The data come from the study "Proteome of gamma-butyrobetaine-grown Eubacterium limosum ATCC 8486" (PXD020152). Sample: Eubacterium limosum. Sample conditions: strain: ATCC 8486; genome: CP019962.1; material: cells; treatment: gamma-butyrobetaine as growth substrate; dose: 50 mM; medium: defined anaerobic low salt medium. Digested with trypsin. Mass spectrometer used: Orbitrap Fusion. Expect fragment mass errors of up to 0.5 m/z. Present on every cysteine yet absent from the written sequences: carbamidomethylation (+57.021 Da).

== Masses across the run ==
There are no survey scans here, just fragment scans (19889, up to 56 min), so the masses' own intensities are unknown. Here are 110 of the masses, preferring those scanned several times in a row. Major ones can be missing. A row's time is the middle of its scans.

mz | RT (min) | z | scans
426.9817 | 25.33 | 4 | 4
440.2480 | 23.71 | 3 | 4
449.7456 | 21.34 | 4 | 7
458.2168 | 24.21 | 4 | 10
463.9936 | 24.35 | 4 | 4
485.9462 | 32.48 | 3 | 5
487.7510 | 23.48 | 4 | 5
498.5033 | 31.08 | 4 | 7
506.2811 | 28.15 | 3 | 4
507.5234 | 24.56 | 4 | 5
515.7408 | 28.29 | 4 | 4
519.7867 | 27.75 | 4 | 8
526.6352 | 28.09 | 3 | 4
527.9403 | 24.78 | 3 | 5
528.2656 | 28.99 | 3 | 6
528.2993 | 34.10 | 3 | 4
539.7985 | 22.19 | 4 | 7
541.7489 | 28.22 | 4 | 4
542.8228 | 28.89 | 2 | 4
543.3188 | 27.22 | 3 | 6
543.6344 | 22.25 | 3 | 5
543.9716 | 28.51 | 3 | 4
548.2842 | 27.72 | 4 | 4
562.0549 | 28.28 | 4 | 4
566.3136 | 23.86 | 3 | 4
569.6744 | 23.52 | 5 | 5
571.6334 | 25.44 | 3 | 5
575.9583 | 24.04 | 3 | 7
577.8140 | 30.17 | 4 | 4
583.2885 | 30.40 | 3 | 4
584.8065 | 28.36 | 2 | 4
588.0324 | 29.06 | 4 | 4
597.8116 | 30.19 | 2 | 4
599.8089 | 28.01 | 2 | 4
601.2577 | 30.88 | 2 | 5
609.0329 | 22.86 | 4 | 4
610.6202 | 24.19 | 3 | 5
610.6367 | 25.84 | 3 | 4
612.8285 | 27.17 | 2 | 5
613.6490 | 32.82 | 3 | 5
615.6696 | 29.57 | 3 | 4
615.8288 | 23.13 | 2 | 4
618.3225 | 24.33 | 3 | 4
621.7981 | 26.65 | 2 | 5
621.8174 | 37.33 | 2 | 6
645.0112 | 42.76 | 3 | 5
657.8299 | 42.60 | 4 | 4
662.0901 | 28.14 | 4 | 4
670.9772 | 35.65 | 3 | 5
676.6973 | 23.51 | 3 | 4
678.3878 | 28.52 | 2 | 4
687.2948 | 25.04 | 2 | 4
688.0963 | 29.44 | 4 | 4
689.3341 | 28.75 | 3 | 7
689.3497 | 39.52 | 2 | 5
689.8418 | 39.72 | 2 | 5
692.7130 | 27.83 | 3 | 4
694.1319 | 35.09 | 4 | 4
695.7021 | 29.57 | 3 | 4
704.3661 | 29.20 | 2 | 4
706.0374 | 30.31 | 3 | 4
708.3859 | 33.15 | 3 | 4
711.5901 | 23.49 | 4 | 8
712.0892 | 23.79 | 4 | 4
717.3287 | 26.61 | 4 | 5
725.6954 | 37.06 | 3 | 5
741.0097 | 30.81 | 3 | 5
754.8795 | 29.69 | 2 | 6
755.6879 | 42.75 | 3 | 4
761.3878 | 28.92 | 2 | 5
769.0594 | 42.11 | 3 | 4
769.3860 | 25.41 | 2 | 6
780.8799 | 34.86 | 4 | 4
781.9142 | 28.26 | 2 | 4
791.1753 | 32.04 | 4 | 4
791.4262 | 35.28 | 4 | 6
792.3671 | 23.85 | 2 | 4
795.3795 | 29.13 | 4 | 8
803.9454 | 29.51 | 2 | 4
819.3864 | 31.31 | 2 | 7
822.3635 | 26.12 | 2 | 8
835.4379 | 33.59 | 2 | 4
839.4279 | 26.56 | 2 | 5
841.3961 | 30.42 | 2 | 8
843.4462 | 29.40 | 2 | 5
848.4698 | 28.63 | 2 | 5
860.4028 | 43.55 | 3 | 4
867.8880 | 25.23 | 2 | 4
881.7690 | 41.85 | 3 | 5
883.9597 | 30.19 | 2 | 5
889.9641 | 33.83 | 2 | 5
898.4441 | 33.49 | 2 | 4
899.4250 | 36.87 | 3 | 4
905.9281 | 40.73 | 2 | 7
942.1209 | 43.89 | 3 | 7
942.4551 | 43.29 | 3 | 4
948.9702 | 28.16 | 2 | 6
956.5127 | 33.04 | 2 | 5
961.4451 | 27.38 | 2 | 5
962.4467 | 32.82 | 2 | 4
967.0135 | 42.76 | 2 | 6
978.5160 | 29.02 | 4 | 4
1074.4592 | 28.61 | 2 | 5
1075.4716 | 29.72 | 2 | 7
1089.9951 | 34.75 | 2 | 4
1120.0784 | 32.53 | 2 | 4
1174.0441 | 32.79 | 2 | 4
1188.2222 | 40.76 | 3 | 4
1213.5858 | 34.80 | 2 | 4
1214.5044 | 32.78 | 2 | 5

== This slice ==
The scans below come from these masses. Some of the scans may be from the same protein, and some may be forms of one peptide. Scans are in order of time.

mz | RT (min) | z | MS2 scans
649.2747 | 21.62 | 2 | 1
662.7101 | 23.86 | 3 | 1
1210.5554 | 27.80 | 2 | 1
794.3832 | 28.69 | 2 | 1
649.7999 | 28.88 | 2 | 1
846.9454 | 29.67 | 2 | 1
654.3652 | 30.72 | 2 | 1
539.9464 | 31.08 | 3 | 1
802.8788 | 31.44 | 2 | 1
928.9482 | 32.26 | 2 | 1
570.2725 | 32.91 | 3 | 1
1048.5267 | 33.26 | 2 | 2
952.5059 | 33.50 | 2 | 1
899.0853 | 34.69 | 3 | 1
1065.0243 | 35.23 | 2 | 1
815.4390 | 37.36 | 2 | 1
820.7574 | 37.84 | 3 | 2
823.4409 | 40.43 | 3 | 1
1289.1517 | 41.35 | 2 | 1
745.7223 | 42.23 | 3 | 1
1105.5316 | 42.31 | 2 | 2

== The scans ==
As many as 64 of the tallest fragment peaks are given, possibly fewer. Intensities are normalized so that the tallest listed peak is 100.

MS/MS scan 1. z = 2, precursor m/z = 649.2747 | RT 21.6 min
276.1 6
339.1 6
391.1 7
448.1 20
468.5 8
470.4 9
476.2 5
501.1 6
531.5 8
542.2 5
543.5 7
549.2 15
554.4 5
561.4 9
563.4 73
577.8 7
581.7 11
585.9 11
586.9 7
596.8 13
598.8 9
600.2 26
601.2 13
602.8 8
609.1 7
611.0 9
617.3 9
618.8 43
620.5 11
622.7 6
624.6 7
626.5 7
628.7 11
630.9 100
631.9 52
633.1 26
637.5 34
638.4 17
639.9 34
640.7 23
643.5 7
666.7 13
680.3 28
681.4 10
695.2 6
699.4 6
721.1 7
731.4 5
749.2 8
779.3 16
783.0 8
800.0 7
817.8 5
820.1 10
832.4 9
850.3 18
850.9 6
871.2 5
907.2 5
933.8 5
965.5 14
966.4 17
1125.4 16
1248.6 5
Match: TACDAVMTGDEK
Est. probability: 99%
Fragment matches:
y10++ 563.4
parent-H2O++ 639.9
y6 680.3
b6-H2O 600.2
b4 or y4 448.1
b8 or y8 850.3
y10 1125.4
y7 779.3
y5 549.2
y9 965.5
b6-H2O 13C 601.2
y6 13C 681.4
y11++ 598.8
y8-H2O 832.4
b7 749.2
y3 391.1
y2 276.1
b5-H2O 501.1
b9 907.2
b7-H2O 731.4

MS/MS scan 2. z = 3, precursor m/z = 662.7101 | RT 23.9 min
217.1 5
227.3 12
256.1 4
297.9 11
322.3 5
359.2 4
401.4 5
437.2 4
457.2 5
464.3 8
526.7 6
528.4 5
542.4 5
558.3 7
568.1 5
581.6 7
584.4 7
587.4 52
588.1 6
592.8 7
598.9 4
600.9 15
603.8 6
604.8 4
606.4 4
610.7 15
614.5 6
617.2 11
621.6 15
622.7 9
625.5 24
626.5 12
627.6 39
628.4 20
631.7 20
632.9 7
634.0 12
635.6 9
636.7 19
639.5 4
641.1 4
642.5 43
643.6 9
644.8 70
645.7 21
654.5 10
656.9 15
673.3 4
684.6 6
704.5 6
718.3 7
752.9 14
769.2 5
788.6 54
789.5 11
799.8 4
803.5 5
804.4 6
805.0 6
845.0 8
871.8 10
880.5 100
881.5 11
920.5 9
Match: ILAIAHVHAQETAENLKK
Est. probability: 99%
Fragment matches:
y16++ 880.5
y14++ 788.6
y16+++ 587.4
parent-H2O+++ 656.9
y13++ 752.9
b2 227.3
b12-H2O++ 634.0
b17++ 920.5
y15++ 845.0
y7 803.5

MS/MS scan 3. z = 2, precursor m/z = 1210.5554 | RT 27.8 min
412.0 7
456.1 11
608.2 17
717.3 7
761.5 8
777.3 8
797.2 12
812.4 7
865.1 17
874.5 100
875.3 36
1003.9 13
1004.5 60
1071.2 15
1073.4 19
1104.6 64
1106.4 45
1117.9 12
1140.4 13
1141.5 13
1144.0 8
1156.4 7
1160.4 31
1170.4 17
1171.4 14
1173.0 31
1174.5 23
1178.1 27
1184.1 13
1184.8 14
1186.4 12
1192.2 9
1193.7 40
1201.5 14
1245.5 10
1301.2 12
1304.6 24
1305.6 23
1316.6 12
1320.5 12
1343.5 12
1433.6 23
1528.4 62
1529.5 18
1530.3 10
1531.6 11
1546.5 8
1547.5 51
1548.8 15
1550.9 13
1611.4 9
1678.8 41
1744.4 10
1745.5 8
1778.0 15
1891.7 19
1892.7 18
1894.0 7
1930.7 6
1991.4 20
Match: GSGEVVDVEDEEATEPTGETTIR
Est. probability: 99%
Fragment matches:
y8 874.5
y10 1104.6
y8 13C 875.3
y22-H2O++ 1173.0
y12 1304.6
y12 13C 1305.6
y13 1433.6
y17 1891.7
y17 13C 1892.7
y14 1548.8
parent-H2O++ 1201.5
b13 1316.6
b12 1245.5
b15 1546.5
y7 777.3
y13++ 717.3
b5-H2O 412.0
b19 1930.7

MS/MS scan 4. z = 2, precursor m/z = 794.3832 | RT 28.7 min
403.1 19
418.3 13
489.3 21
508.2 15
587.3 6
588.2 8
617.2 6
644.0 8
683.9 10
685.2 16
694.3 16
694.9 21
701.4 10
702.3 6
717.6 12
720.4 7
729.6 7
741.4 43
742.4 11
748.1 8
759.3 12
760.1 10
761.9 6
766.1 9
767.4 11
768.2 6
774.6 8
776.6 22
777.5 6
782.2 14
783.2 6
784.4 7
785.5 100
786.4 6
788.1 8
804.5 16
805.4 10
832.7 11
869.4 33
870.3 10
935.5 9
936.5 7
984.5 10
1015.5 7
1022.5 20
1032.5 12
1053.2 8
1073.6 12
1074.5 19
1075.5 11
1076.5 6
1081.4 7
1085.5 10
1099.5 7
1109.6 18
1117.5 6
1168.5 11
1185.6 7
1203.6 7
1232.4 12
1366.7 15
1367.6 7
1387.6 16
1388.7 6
Match: VTYDSSMDTVAGTLK
Est. probability: 99%
Fragment matches:
parent-H2O++ 785.5
y5 489.3
y10 1022.5
y11 1109.6
y8 804.5
y13 1387.6
y13++ 694.3
y4 418.3
y8 13C 805.4
y9 935.5
y6 588.2
b10-H2O 1081.4
b7 784.4
y9 13C 936.5
b10 1099.5
y13 13C 1388.7

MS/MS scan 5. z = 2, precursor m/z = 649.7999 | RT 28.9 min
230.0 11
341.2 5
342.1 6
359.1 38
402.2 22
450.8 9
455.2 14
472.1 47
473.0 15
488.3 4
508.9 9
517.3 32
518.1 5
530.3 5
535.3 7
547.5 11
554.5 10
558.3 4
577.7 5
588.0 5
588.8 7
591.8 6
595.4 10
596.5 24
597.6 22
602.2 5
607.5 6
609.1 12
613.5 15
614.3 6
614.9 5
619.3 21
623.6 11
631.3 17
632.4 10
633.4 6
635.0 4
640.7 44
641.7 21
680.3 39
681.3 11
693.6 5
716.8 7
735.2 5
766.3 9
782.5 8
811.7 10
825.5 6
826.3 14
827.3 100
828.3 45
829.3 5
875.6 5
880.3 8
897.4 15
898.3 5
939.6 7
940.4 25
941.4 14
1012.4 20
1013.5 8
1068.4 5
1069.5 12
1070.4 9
Match: DNEIFYDPTGK
Est. probability: 99%
Fragment matches:
y7 827.3
b4 472.1
y7 13C 828.3
parent-H2O++ 640.7
y6 680.3
b3 359.1
y5 517.3
y8 940.4
y4 402.2
b5 619.3
b4 13C 473.0
b7 897.4
b4-NH3 455.2
y8 13C 941.4
y9 1069.5
y6 13C 681.3
b2 230.0
y9 13C 1070.4
b7-NH3 880.3
y9++ 535.3
b3-NH3 342.1
b7 13C 898.3
b3-H2O 341.2
b5-NH3 602.2

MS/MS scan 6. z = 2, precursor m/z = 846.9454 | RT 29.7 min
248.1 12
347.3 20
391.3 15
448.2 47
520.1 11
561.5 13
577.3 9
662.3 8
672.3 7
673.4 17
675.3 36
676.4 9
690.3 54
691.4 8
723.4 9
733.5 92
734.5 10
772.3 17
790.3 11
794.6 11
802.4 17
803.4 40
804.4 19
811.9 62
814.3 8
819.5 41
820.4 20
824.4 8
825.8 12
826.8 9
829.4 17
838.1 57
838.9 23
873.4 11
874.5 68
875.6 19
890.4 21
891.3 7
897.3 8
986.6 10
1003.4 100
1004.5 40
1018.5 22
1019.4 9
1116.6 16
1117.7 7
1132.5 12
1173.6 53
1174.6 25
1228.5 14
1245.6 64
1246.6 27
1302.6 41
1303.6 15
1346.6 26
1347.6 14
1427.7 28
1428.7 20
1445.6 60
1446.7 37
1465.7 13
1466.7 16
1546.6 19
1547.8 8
Match: NIYEGIEAQNLTVTK
Est. probability: 99%
Fragment matches:
y9 1003.4
y13++ 733.5
y8 874.5
b11 1245.6
b13 1445.6
parent-H2O++ 838.1
b6 690.3
y11 1173.6
y4 448.2
b7 819.5
y12 1302.6
y9 13C 1004.5
y7 803.4
b13 13C 1446.7
y6 675.3
b13-H2O 1427.7
b11 13C 1246.6
b12 1346.6
y11 13C 1174.6
b9 1018.5
b8 890.4
b7 13C 820.4
b13-H2O 13C 1428.7
y3 347.3
y8 13C 875.6
b14 1546.6
y7 13C 804.4
b7-NH3 802.4
b6-NH3 673.4
y10 1116.6
b3 391.3
y12 13C 1303.6
b12 13C 1347.6
b11-NH3 1228.5
y13 1465.7
y5 561.5
b10 1132.5
y2 248.1
b4 520.1
b8-NH3 873.4
b9 13C 1019.4
b5 577.3
y6 13C 676.4
b14 13C 1547.8
a6 662.3
b6 13C 691.4
b8 13C 891.3
b6-H2O 672.3
y10 13C 1117.7

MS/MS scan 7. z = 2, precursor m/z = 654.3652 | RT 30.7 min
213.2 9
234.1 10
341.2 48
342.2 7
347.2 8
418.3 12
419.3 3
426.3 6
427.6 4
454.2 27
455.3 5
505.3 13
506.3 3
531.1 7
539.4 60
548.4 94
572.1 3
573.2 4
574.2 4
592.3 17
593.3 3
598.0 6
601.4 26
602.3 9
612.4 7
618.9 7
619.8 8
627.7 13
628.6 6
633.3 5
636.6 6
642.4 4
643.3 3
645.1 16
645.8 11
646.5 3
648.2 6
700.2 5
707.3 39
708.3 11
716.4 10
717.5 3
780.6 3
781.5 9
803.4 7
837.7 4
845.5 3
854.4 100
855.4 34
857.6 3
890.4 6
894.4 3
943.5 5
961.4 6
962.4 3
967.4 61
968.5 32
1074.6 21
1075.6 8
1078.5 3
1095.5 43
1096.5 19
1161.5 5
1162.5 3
Match: IVQIFDSSALSK
Est. probability: 99%
Fragment matches:
y8 854.4
y10++ 548.4
y9 967.4
y10-H2O++ 539.4
b3 341.2
y10 1095.5
y7 707.3
y8 13C 855.4
y9 13C 968.5
b4 454.2
b5 601.4
b10 1074.6
y10 13C 1096.5
y6 592.3
parent-H2O++ 645.1
y5 505.3
y4 418.3
y7 13C 708.3
b6 716.4
y2 234.1
b2 213.2
b5 13C 602.3
b10 13C 1075.6
y3 347.2
b7 803.4
y11++ 598.0
b9 961.4
b8 890.4
a4 426.3
b11 1161.5
b4 13C 455.3
b9-H2O 943.5
y6-H2O 574.2
y10-NH3 1078.5
y5 13C 506.3
b11 13C 1162.5
y4 13C 419.3
b9 13C 962.4
b6 13C 717.5
y6 13C 593.3

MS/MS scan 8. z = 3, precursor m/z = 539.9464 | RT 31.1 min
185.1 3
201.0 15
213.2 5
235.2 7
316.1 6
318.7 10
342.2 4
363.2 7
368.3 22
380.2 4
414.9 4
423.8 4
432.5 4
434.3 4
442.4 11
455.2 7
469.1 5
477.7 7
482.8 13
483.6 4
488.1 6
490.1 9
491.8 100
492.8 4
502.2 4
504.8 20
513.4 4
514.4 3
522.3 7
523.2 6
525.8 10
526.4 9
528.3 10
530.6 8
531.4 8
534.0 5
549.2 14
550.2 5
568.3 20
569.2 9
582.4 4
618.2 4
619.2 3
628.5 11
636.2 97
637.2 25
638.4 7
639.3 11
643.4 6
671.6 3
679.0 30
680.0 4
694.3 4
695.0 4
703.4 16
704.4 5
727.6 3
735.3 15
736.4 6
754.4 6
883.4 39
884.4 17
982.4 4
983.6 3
Match: LVEIIADEVSDASEK
Est. probability: 99%
Fragment matches:
b9++ 491.8
y6 636.2
b8 883.4
y6 13C 637.2
y7++ 368.3
b5 568.3
b8 13C 884.4
y13++ 703.4
y7 735.3
y5 549.2
b9-H2O++ 482.8
b12++ 628.5
b6 or y12++ 639.3
b8++ 442.4
y10++ 525.8
y6++ 318.7
b5 13C 569.2
y9++ 490.1
b4 455.2
y3 363.2
b7 754.4
y5 13C 550.2
b2 213.2
b9 982.4
y4 434.3
y11++ 582.4
b3 342.2
y6-H2O 618.2
a2 185.1
b9 13C 983.6

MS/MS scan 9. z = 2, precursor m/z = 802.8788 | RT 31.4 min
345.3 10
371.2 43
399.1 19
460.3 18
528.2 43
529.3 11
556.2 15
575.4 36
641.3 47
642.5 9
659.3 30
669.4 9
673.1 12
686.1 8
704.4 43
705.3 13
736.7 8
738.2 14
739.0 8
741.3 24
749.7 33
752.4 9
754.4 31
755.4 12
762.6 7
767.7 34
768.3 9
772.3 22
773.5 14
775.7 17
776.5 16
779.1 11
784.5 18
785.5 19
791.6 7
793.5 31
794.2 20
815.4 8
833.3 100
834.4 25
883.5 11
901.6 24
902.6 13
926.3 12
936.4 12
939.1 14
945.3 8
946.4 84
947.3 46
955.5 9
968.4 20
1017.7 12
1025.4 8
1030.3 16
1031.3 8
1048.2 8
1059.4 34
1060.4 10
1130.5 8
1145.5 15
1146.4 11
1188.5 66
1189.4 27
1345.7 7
Match: EMGVEIIEEDN(+0.98)GIR
Est. probability: 98%
Fragment matches:
y7 833.3
y8 946.4
y10 1188.5
b6-H2O 641.3
y8 13C 947.3
b5-H2O 528.2
y6 704.4
y5 575.4
y9 1059.4
b7-H2O 754.4
parent-H2O++ 793.5
b6 659.3
y10 13C 1189.4
y7 13C 834.4
b7 772.3
b4-H2O 399.1
y4 460.3
b9 1030.3
b10 1145.5
y13++ 738.2
b7 13C 773.5
y6 13C 705.3
b7-H2O 13C 755.4
b5-H2O 13C 529.3
b10 13C 1146.4
y3 345.3
y9 13C 1060.4
b6-H2O 13C 642.5
b9 13C 1031.3
y6-H2O 686.1

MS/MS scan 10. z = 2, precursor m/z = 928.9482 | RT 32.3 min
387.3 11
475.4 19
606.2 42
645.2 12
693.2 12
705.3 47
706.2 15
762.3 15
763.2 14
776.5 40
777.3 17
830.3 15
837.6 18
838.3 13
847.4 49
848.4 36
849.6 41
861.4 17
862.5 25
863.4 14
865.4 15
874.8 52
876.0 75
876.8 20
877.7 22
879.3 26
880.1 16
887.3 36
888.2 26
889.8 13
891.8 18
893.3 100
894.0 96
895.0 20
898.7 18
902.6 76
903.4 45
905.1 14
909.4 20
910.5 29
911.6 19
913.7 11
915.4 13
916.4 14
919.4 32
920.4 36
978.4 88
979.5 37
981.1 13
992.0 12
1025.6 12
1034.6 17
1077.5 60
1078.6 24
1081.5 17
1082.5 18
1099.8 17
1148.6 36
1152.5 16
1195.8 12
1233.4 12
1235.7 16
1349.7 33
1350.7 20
Match: LSGSYNSAVMAAVMAQEK
Est. probability: 99%
Fragment matches:
y9 978.4
y10 1077.5
y8 847.4
y6 705.3
y5 606.2
y7 776.5
y9 13C 979.5
y11 1148.6
y13 1349.7
parent-H2O++ 919.4
b9 879.3
y10 13C 1078.6
y13 13C 1350.7
b9-H2O 861.4
b11 1081.5
y7 13C 777.3
y12 1235.7
b12 1152.5
y6 13C 706.2
b8-H2O 762.3

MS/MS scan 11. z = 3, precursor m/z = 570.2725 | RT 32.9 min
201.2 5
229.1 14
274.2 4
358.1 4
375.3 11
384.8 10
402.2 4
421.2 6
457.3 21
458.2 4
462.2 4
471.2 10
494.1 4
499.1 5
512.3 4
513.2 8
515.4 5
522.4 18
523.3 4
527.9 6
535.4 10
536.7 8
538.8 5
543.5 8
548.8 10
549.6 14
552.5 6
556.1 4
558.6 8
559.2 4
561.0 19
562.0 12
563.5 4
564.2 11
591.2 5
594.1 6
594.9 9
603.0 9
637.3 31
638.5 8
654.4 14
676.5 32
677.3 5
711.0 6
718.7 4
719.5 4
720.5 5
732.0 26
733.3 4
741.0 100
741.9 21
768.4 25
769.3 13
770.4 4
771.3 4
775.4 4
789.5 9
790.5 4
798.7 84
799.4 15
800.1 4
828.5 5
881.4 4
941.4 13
Match: IDEFEHGIMDFTVR
Est. probability: 99%
Fragment matches:
y12++ 741.0
y13++ 798.7
y11++ 676.5
y5 637.3
y12-H2O++ 732.0
y6 768.4
y4 522.4
b2 229.1
y6 13C 769.3
b8 941.4
y3 375.3
b8++ 471.2
y6++ 384.8
y13-H2O++ 789.5
y10++ 603.0
b9++ 536.7
y5 13C 638.5
a2 201.2
y7 881.4
y4 13C 523.3
b3 358.1
y2 274.2

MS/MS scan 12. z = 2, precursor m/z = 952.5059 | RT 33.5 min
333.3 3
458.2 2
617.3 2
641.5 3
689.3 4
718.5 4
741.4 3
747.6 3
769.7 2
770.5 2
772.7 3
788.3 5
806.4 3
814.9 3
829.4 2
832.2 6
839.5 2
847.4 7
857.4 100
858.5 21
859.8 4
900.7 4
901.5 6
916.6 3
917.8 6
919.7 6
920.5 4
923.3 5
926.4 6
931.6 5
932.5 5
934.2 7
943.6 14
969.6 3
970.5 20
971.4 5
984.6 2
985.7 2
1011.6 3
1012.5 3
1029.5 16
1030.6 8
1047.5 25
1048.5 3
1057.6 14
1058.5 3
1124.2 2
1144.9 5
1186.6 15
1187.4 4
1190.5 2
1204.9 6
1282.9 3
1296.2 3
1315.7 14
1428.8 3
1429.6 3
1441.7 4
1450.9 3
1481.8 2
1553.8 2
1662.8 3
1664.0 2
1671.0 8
Match: LQSFLEESLPANEIVSK
Est. probability: 99%
Fragment matches:
y8 857.4
b9 1047.5
y8 13C 858.5
y9 970.5
b9-H2O 1029.5
y11 1186.6
y10 1057.6
parent-H2O++ 943.6
y12 1315.7
b15 1671.0
b7 847.4
y15++ 832.2
y9 13C 971.4
b6 718.5
y6 689.3
y11 13C 1187.4
b13-NH3 1441.7
b9 13C 1048.5
y15 1662.8
y13 1428.8
y10 13C 1058.5
y3 333.3
y13 13C 1429.6
y8-H2O 839.5
b4-H2O 458.2
b14-H2O 1553.8
y15 13C 1664.0
b7-H2O 829.4

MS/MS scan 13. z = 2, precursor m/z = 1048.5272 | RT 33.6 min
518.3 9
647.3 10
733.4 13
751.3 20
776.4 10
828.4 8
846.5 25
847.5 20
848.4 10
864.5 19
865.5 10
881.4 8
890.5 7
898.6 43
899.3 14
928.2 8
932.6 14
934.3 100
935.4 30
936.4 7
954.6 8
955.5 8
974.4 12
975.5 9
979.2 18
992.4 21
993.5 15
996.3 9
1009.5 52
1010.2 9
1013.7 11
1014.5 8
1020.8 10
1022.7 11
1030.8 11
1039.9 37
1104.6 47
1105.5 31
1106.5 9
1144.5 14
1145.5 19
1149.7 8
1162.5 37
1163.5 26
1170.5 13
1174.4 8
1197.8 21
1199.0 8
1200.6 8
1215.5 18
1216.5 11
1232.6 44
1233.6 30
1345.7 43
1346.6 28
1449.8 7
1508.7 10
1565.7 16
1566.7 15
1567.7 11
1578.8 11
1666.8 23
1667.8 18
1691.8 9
Match: TSQLTGYIQGISAEELEEK
Est. probability: 99%
Fragment matches:
y8 934.3
y10 1104.6
y11 1232.6
y12 1345.7
parent-H2O++ 1039.9
b11 1162.5
y10 13C 1105.5
y8 13C 935.4
y11 13C 1233.6
y12 13C 1346.6
b11 13C 1163.5
b8-H2O 846.5
y15 1666.8
b9 992.4
b7 751.3
b11-NH3 1145.5
b8 864.5
y15 13C 1667.8
y11-NH3 1215.5
y14 1565.7
y14 13C 1566.7
b9 13C 993.5
b11-H2O 1144.5
b7-H2O 733.4
b9-H2O 974.4
y11-NH3 13C 1216.5
b15 1578.8
y6 776.4
y5 647.3
b8 13C 865.5
y13 1508.7
b16 1691.8
y4 518.3
y17++ 954.6
y16-H2O++ 881.4
y16++ 890.5
b14 1449.8

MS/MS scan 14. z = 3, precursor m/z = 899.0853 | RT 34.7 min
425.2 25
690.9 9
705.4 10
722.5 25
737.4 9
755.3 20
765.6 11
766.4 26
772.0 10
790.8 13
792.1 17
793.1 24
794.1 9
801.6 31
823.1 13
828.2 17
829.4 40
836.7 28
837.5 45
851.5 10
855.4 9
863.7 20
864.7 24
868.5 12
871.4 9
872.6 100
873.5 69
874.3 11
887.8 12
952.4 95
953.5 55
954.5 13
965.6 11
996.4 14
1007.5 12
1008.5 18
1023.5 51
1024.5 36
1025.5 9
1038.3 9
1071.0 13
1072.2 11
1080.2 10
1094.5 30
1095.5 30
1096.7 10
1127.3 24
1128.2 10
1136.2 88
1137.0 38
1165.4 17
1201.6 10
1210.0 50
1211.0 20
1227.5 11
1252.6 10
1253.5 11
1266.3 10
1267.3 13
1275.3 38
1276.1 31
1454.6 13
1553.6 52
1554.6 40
Match: YPDCQVHVLDSESAAAGEDLLFMK
Est. probability: 99%
Fragment matches:
b16++ 872.6
y8 952.4
b21++ 1136.2
y8 13C 953.5
y9 1023.5
b22++ 1210.0
b23++ 1275.3
y9 13C 1024.5
b14++ 801.6
b9-NH3 1095.5
y10 1094.5
b15++ 836.7
y6 766.4
b12++ 722.5
y3 425.2
y19-H2O++ 1007.5
b18++ 965.6
b10 1227.5
b9-NH3 13C 1096.7
y12 1252.6

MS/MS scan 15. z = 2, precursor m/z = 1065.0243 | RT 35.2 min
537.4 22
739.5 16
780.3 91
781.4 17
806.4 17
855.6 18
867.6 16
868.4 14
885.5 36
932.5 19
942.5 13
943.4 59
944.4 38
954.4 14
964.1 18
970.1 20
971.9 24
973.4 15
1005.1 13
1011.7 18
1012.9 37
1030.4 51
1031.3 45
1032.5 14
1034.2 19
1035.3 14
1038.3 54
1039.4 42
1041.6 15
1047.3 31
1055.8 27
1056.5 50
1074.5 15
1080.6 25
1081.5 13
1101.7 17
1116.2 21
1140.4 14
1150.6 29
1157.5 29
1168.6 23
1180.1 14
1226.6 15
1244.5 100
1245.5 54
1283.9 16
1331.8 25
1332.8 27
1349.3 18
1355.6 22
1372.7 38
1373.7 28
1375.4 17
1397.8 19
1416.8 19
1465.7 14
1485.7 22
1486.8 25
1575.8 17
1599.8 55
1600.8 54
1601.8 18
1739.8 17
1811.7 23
Match: TTIDVNLQSTLYDQFAGDK
Est. probability: 99%
Fragment matches:
y11 1244.5
y7 780.3
y8 943.4
y14 1599.8
y11 13C 1245.5
y14 13C 1600.8
y9 1056.5
y8 13C 944.4
y12 1372.7
b8 885.5
y10 1157.5
y12 13C 1373.7
b12-NH3 1332.8
b12-H2O 1331.8
y13 13C 1486.8
b11-H2O 1168.6
y13 1485.7
y17++ 964.1
y7 13C 781.4
b15 1739.8
b14-NH3 1575.8
b7-H2O 739.5
b8-H2O 867.6
b9-H2O 954.4

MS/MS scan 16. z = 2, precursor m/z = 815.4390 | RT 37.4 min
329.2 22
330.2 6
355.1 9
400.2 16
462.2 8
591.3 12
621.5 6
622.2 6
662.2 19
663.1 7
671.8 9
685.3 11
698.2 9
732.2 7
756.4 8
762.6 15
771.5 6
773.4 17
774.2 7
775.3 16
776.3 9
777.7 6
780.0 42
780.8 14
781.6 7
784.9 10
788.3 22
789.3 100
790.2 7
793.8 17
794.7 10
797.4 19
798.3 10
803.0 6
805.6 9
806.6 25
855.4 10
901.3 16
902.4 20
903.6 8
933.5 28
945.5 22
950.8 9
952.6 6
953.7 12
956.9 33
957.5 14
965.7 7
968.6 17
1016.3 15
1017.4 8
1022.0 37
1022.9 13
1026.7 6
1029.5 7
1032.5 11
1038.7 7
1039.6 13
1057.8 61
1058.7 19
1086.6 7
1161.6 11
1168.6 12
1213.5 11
Match: AGAAMVIAGLIAEGETR
Est. probability: 90%
Fragment matches:
y16++ 780.0
parent-H2O++ 806.6
y9 945.5
y6 662.2
b11 968.6
y7 775.3
y10 1016.3
b12 1039.6
y5 591.3
b13 1168.6
b8 685.3
b10 855.4
y7 13C 776.3
y4 462.2
y10 13C 1017.4
y6 13C 663.1

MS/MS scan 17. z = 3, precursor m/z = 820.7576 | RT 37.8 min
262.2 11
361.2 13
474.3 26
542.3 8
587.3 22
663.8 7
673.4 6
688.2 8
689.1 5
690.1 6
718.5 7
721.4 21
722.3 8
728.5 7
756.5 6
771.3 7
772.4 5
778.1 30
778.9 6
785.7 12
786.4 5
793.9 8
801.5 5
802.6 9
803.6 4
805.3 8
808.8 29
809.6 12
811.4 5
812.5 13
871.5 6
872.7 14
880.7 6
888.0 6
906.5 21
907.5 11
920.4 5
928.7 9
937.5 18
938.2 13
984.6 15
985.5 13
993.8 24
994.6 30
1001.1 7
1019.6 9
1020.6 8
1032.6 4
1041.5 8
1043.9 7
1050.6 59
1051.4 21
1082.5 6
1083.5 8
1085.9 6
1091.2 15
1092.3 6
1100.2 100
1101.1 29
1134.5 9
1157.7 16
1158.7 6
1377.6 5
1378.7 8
Match: LRIDDEELVDQDLSTMLLVDK
Est. probability: 99%
Fragment matches:
b19++ 1100.2
b18++ 1050.6
b13++ 778.1
y4 474.3
b17++ 993.8
y5 587.3
b12++ 721.4
y8 906.5
b16++ 937.5
b20++ 1157.7
b19-H2O++ 1091.2
b8 984.6
b14-H2O++ 812.5
y3 361.2
y2 262.2
y8 13C 907.5
y10 1134.5
y9 1019.6
b16-H2O++ 928.7
b9++ 542.3
b18-H2O++ 1041.5
b9 1083.5
b11++ 663.8
y6 718.5
b7 871.5
y12 1377.6
y7-H2O 801.5

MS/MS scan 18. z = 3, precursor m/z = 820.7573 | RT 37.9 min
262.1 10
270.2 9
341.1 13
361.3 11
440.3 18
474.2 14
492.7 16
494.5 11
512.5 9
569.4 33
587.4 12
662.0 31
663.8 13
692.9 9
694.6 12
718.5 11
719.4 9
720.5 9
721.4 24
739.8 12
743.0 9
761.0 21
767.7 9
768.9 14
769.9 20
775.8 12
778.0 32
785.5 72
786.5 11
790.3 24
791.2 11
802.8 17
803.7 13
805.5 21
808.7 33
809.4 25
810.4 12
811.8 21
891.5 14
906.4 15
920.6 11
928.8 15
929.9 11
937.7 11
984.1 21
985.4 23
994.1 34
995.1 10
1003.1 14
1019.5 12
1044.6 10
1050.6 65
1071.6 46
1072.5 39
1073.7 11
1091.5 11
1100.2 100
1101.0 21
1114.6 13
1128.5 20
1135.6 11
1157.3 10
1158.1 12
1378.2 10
Same precursor as scan 17 and at about the same time. Shared peaks include scan 17's b20++, y2, y3, y4, y5, y6, y8 and y9.
Match: LRIDDEELVDQDLSTMLLVDK
Est. probability: 99%
Fragment matches:
b19++ 1100.2
b18++ 1050.6
b17++ 994.1
y5-H2O 569.4
b13++ 778.0
b12++ 721.4
b8++ 492.7
y8 906.4
y4 474.2
b13-H2O++ 768.9
b11++ 663.8
y5 587.4
b20++ 1158.1
y9 1019.5
y3 361.3
y6 718.5
b16++ 937.7
y2 262.1
b2 270.2

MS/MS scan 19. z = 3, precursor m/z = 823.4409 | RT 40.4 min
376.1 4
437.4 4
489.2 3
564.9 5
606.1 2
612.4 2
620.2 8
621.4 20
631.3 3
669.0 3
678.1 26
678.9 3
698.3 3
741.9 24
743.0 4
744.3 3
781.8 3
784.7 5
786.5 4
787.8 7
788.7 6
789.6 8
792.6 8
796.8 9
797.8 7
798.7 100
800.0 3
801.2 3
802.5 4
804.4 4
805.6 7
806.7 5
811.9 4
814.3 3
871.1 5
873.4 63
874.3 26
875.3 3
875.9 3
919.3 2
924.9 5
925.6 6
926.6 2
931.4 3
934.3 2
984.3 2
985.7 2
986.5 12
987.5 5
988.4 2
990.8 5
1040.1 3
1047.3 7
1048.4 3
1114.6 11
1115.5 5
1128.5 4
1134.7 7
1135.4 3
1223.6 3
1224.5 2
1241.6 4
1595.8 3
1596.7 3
Match: TVTAGNAELEAALLQIPGVMINDK
Est. probability: 99%
Fragment matches:
b16++ 798.7
y8 873.4
b14++ 678.1
y8 13C 874.3
y14++ or b15++ 741.9
b13++ 621.4
y9 or b10 986.5
y10 1114.6
y5 620.2
y22++ 1134.7
y10 13C 1115.5
b12++ 564.9
y3 376.1
b12 1128.5
b13 1241.6
b8 744.3
y4 489.2
b16 13C 1596.7
b16 1595.8
b13-H2O 1223.6

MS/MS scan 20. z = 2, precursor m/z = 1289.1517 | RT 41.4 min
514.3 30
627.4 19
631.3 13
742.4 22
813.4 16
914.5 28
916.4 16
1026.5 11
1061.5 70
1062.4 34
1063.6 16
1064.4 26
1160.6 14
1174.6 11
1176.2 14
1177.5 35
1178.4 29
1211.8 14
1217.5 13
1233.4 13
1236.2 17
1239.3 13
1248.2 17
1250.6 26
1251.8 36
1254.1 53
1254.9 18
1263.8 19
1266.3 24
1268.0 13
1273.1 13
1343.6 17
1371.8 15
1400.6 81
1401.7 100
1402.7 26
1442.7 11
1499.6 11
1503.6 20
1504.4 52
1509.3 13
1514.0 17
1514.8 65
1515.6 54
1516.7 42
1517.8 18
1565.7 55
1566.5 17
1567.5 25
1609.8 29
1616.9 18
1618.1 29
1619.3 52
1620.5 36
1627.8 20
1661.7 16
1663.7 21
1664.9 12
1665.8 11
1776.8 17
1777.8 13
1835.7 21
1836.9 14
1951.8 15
Match: IIVDSCLDFNPEIFTADLPLER
Est. probability: 99%
Fragment matches:
y12 1400.6
y9 1061.5
y13 1514.8
y13 13C 1515.6
b10 1177.5
y9 13C 1062.4
y4 514.3
b10 13C 1178.4
y8 914.5
y6 742.4
b16 1835.7
b14 1663.7
y5 627.4
y15 1776.8
y7 813.4
b8 916.4
y14 1661.7
b16 13C 1836.9
y20++ 1176.2
b10-NH3 1160.6
y15 13C 1777.8
b14 13C 1664.9
b13-NH3 1499.6
y10 1174.6

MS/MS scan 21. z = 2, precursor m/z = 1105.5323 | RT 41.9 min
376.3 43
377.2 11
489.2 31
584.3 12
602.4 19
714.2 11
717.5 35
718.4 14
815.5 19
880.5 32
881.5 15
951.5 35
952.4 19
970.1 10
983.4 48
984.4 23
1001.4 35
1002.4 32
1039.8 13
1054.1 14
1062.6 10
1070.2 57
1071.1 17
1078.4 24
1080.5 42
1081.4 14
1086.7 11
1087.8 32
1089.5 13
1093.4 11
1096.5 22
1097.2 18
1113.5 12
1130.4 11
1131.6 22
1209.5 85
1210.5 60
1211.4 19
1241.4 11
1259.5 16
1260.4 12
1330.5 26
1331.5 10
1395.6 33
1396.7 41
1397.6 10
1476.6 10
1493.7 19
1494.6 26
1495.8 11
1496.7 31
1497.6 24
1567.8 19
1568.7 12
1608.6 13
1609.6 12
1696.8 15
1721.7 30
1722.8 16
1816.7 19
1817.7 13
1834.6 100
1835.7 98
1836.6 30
Match: unidentified

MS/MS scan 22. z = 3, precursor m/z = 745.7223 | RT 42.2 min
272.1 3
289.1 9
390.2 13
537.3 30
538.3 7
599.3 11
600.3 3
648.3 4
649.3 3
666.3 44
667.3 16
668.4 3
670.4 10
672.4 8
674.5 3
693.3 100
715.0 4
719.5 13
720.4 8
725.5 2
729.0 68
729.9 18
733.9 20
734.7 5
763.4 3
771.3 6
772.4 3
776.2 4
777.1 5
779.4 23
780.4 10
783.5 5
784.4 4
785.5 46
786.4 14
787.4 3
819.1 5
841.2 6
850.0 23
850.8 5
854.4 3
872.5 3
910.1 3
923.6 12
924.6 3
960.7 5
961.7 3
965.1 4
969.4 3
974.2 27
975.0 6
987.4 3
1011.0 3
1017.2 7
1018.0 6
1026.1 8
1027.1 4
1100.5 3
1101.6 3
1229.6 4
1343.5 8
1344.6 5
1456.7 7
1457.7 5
Match: IALSDVATTDLENLIEFTNR
Est. probability: 99%
Fragment matches:
b14++ 729.0
b15++ 785.5
y5 666.3
y4 537.3
b18++ 974.2
y6 779.4
b16++ 850.0
y5 13C 667.3
y3 390.2
b17++ 923.6
b6 599.3
y6 13C 780.4
b7 670.4
y2 289.1
b13++ 672.4
b13 1343.5
y18++ 1026.1
b14 1456.7
y4 13C 538.3
b8 771.3
y13++ 783.5
b13 13C 1344.6
b14 13C 1457.7
y14++ 819.1
b18-H2O++ 965.1
b12 1229.6
y5-H2O 648.3
b11 1100.5
b10 987.4
b9-H2O 854.4
y2-NH3 272.1
b6 13C 600.3
b11 13C 1101.6
b8 13C 772.4
b9 872.5

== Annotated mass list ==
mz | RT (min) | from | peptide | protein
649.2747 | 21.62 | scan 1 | TACDAVMTGDEK | Na/Pi cotransporter family protein (A0ABT5UKY7)
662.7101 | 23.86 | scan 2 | ILAIAHVHAQETAENLKK | Fatty acid-binding protein DegV (A0AAC9QQP7)
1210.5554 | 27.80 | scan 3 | GSGEVVDVEDEEATEPTGETTIR | Lectin like domain-containing protein (A0ABT5UM65)
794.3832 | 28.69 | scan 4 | VTYDSSMDTVAGTLK | Penicillin-binding transpeptidase domain-containing protein (A0ABT5UNA4)
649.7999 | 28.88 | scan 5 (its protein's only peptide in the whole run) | DNEIFYDPTGK | Nucleic acid-binding protein (A0A0U3G7Z9) (rests on one peptide)
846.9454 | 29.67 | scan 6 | NIYEGIEAQNLTVTK | Penicillin-binding transpeptidase domain-containing protein (A0ABT5UNA4)
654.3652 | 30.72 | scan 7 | IVQIFDSSALSK | accB
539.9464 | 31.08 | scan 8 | LVEIIADEVSDASEK | Fatty acid-binding protein DegV (A0AAC9QQP7)
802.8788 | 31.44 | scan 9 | EMGVEIIEEDN(+0.98)GIR | murA
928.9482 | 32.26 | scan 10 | LSGSYNSAVMAAVMAQEK | Fatty acid-binding protein DegV (A0AAC9QQP7)
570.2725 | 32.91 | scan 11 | IDEFEHGIMDFTVR | Na/Pi cotransporter family protein (A0ABT5UKY7)
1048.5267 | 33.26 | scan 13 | TSQLTGYIQGISAEELEEK | Penicillin-binding transpeptidase domain-containing protein (A0ABT5UNA4)
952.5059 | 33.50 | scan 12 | LQSFLEESLPANEIVSK | Fatty acid-binding protein DegV (A0AAC9QQP7)
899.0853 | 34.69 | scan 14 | YPDCQVHVLDSESAAAGEDLLFMK | Fatty acid-binding protein DegV (A0AAC9QQP7)
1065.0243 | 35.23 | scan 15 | TTIDVNLQSTLYDQFAGDK | Penicillin-binding transpeptidase domain-containing protein (A0ABT5UNA4)
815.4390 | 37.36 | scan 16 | AGAAMVIAGLIAEGETR | murA
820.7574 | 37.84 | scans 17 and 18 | LRIDDEELVDQDLSTMLLVDK | Fatty acid-binding protein DegV (A0AAC9QQP7)
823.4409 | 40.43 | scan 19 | TVTAGNAELEAALLQIPGVMINDK | Penicillin-binding transpeptidase domain-containing protein (A0ABT5UNA4)
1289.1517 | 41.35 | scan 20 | IIVDSCLDFNPEIFTADLPLER | Fatty acid-binding protein DegV (A0AAC9QQP7)
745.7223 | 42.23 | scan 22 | IALSDVATTDLENLIEFTNR | Na/Pi cotransporter family protein (A0ABT5UKY7)
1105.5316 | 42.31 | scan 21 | unknown | -

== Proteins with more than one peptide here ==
- Scans 1, 11 and 22: 3 peptides of Na/Pi cotransporter family protein (PTZ04_04880, A0ABT5UKY7). These scans cover residues 377-388, 400-413 and 459-478 of its 571 residues.
- Scans 2, 8, 10, 12, 14, 17, 18 and 20: 7 peptides of Fatty acid-binding protein DegV (B2M23_00725, A0AAC9QQP7). These scans cover residues 5-26, 31-51, 88-146 and 213-245 of its 278 residues.
- Scans 4, 6, 13, 15 and 19: 5 peptides of Penicillin-binding transpeptidase domain-containing protein (PTZ04_07860, A0ABT5UNA4). These scans cover residues 83-97, 111-125, 238-261, 272-290 and 351-369 of its 692 residues.
- Scans 9 and 16: 2 peptides of UDP-N-acetylglucosamine 1-carboxyvinyltransferase (murA, A0AAC9QS47). These scans cover residues 270-283 and 373-389 of its 425 residues.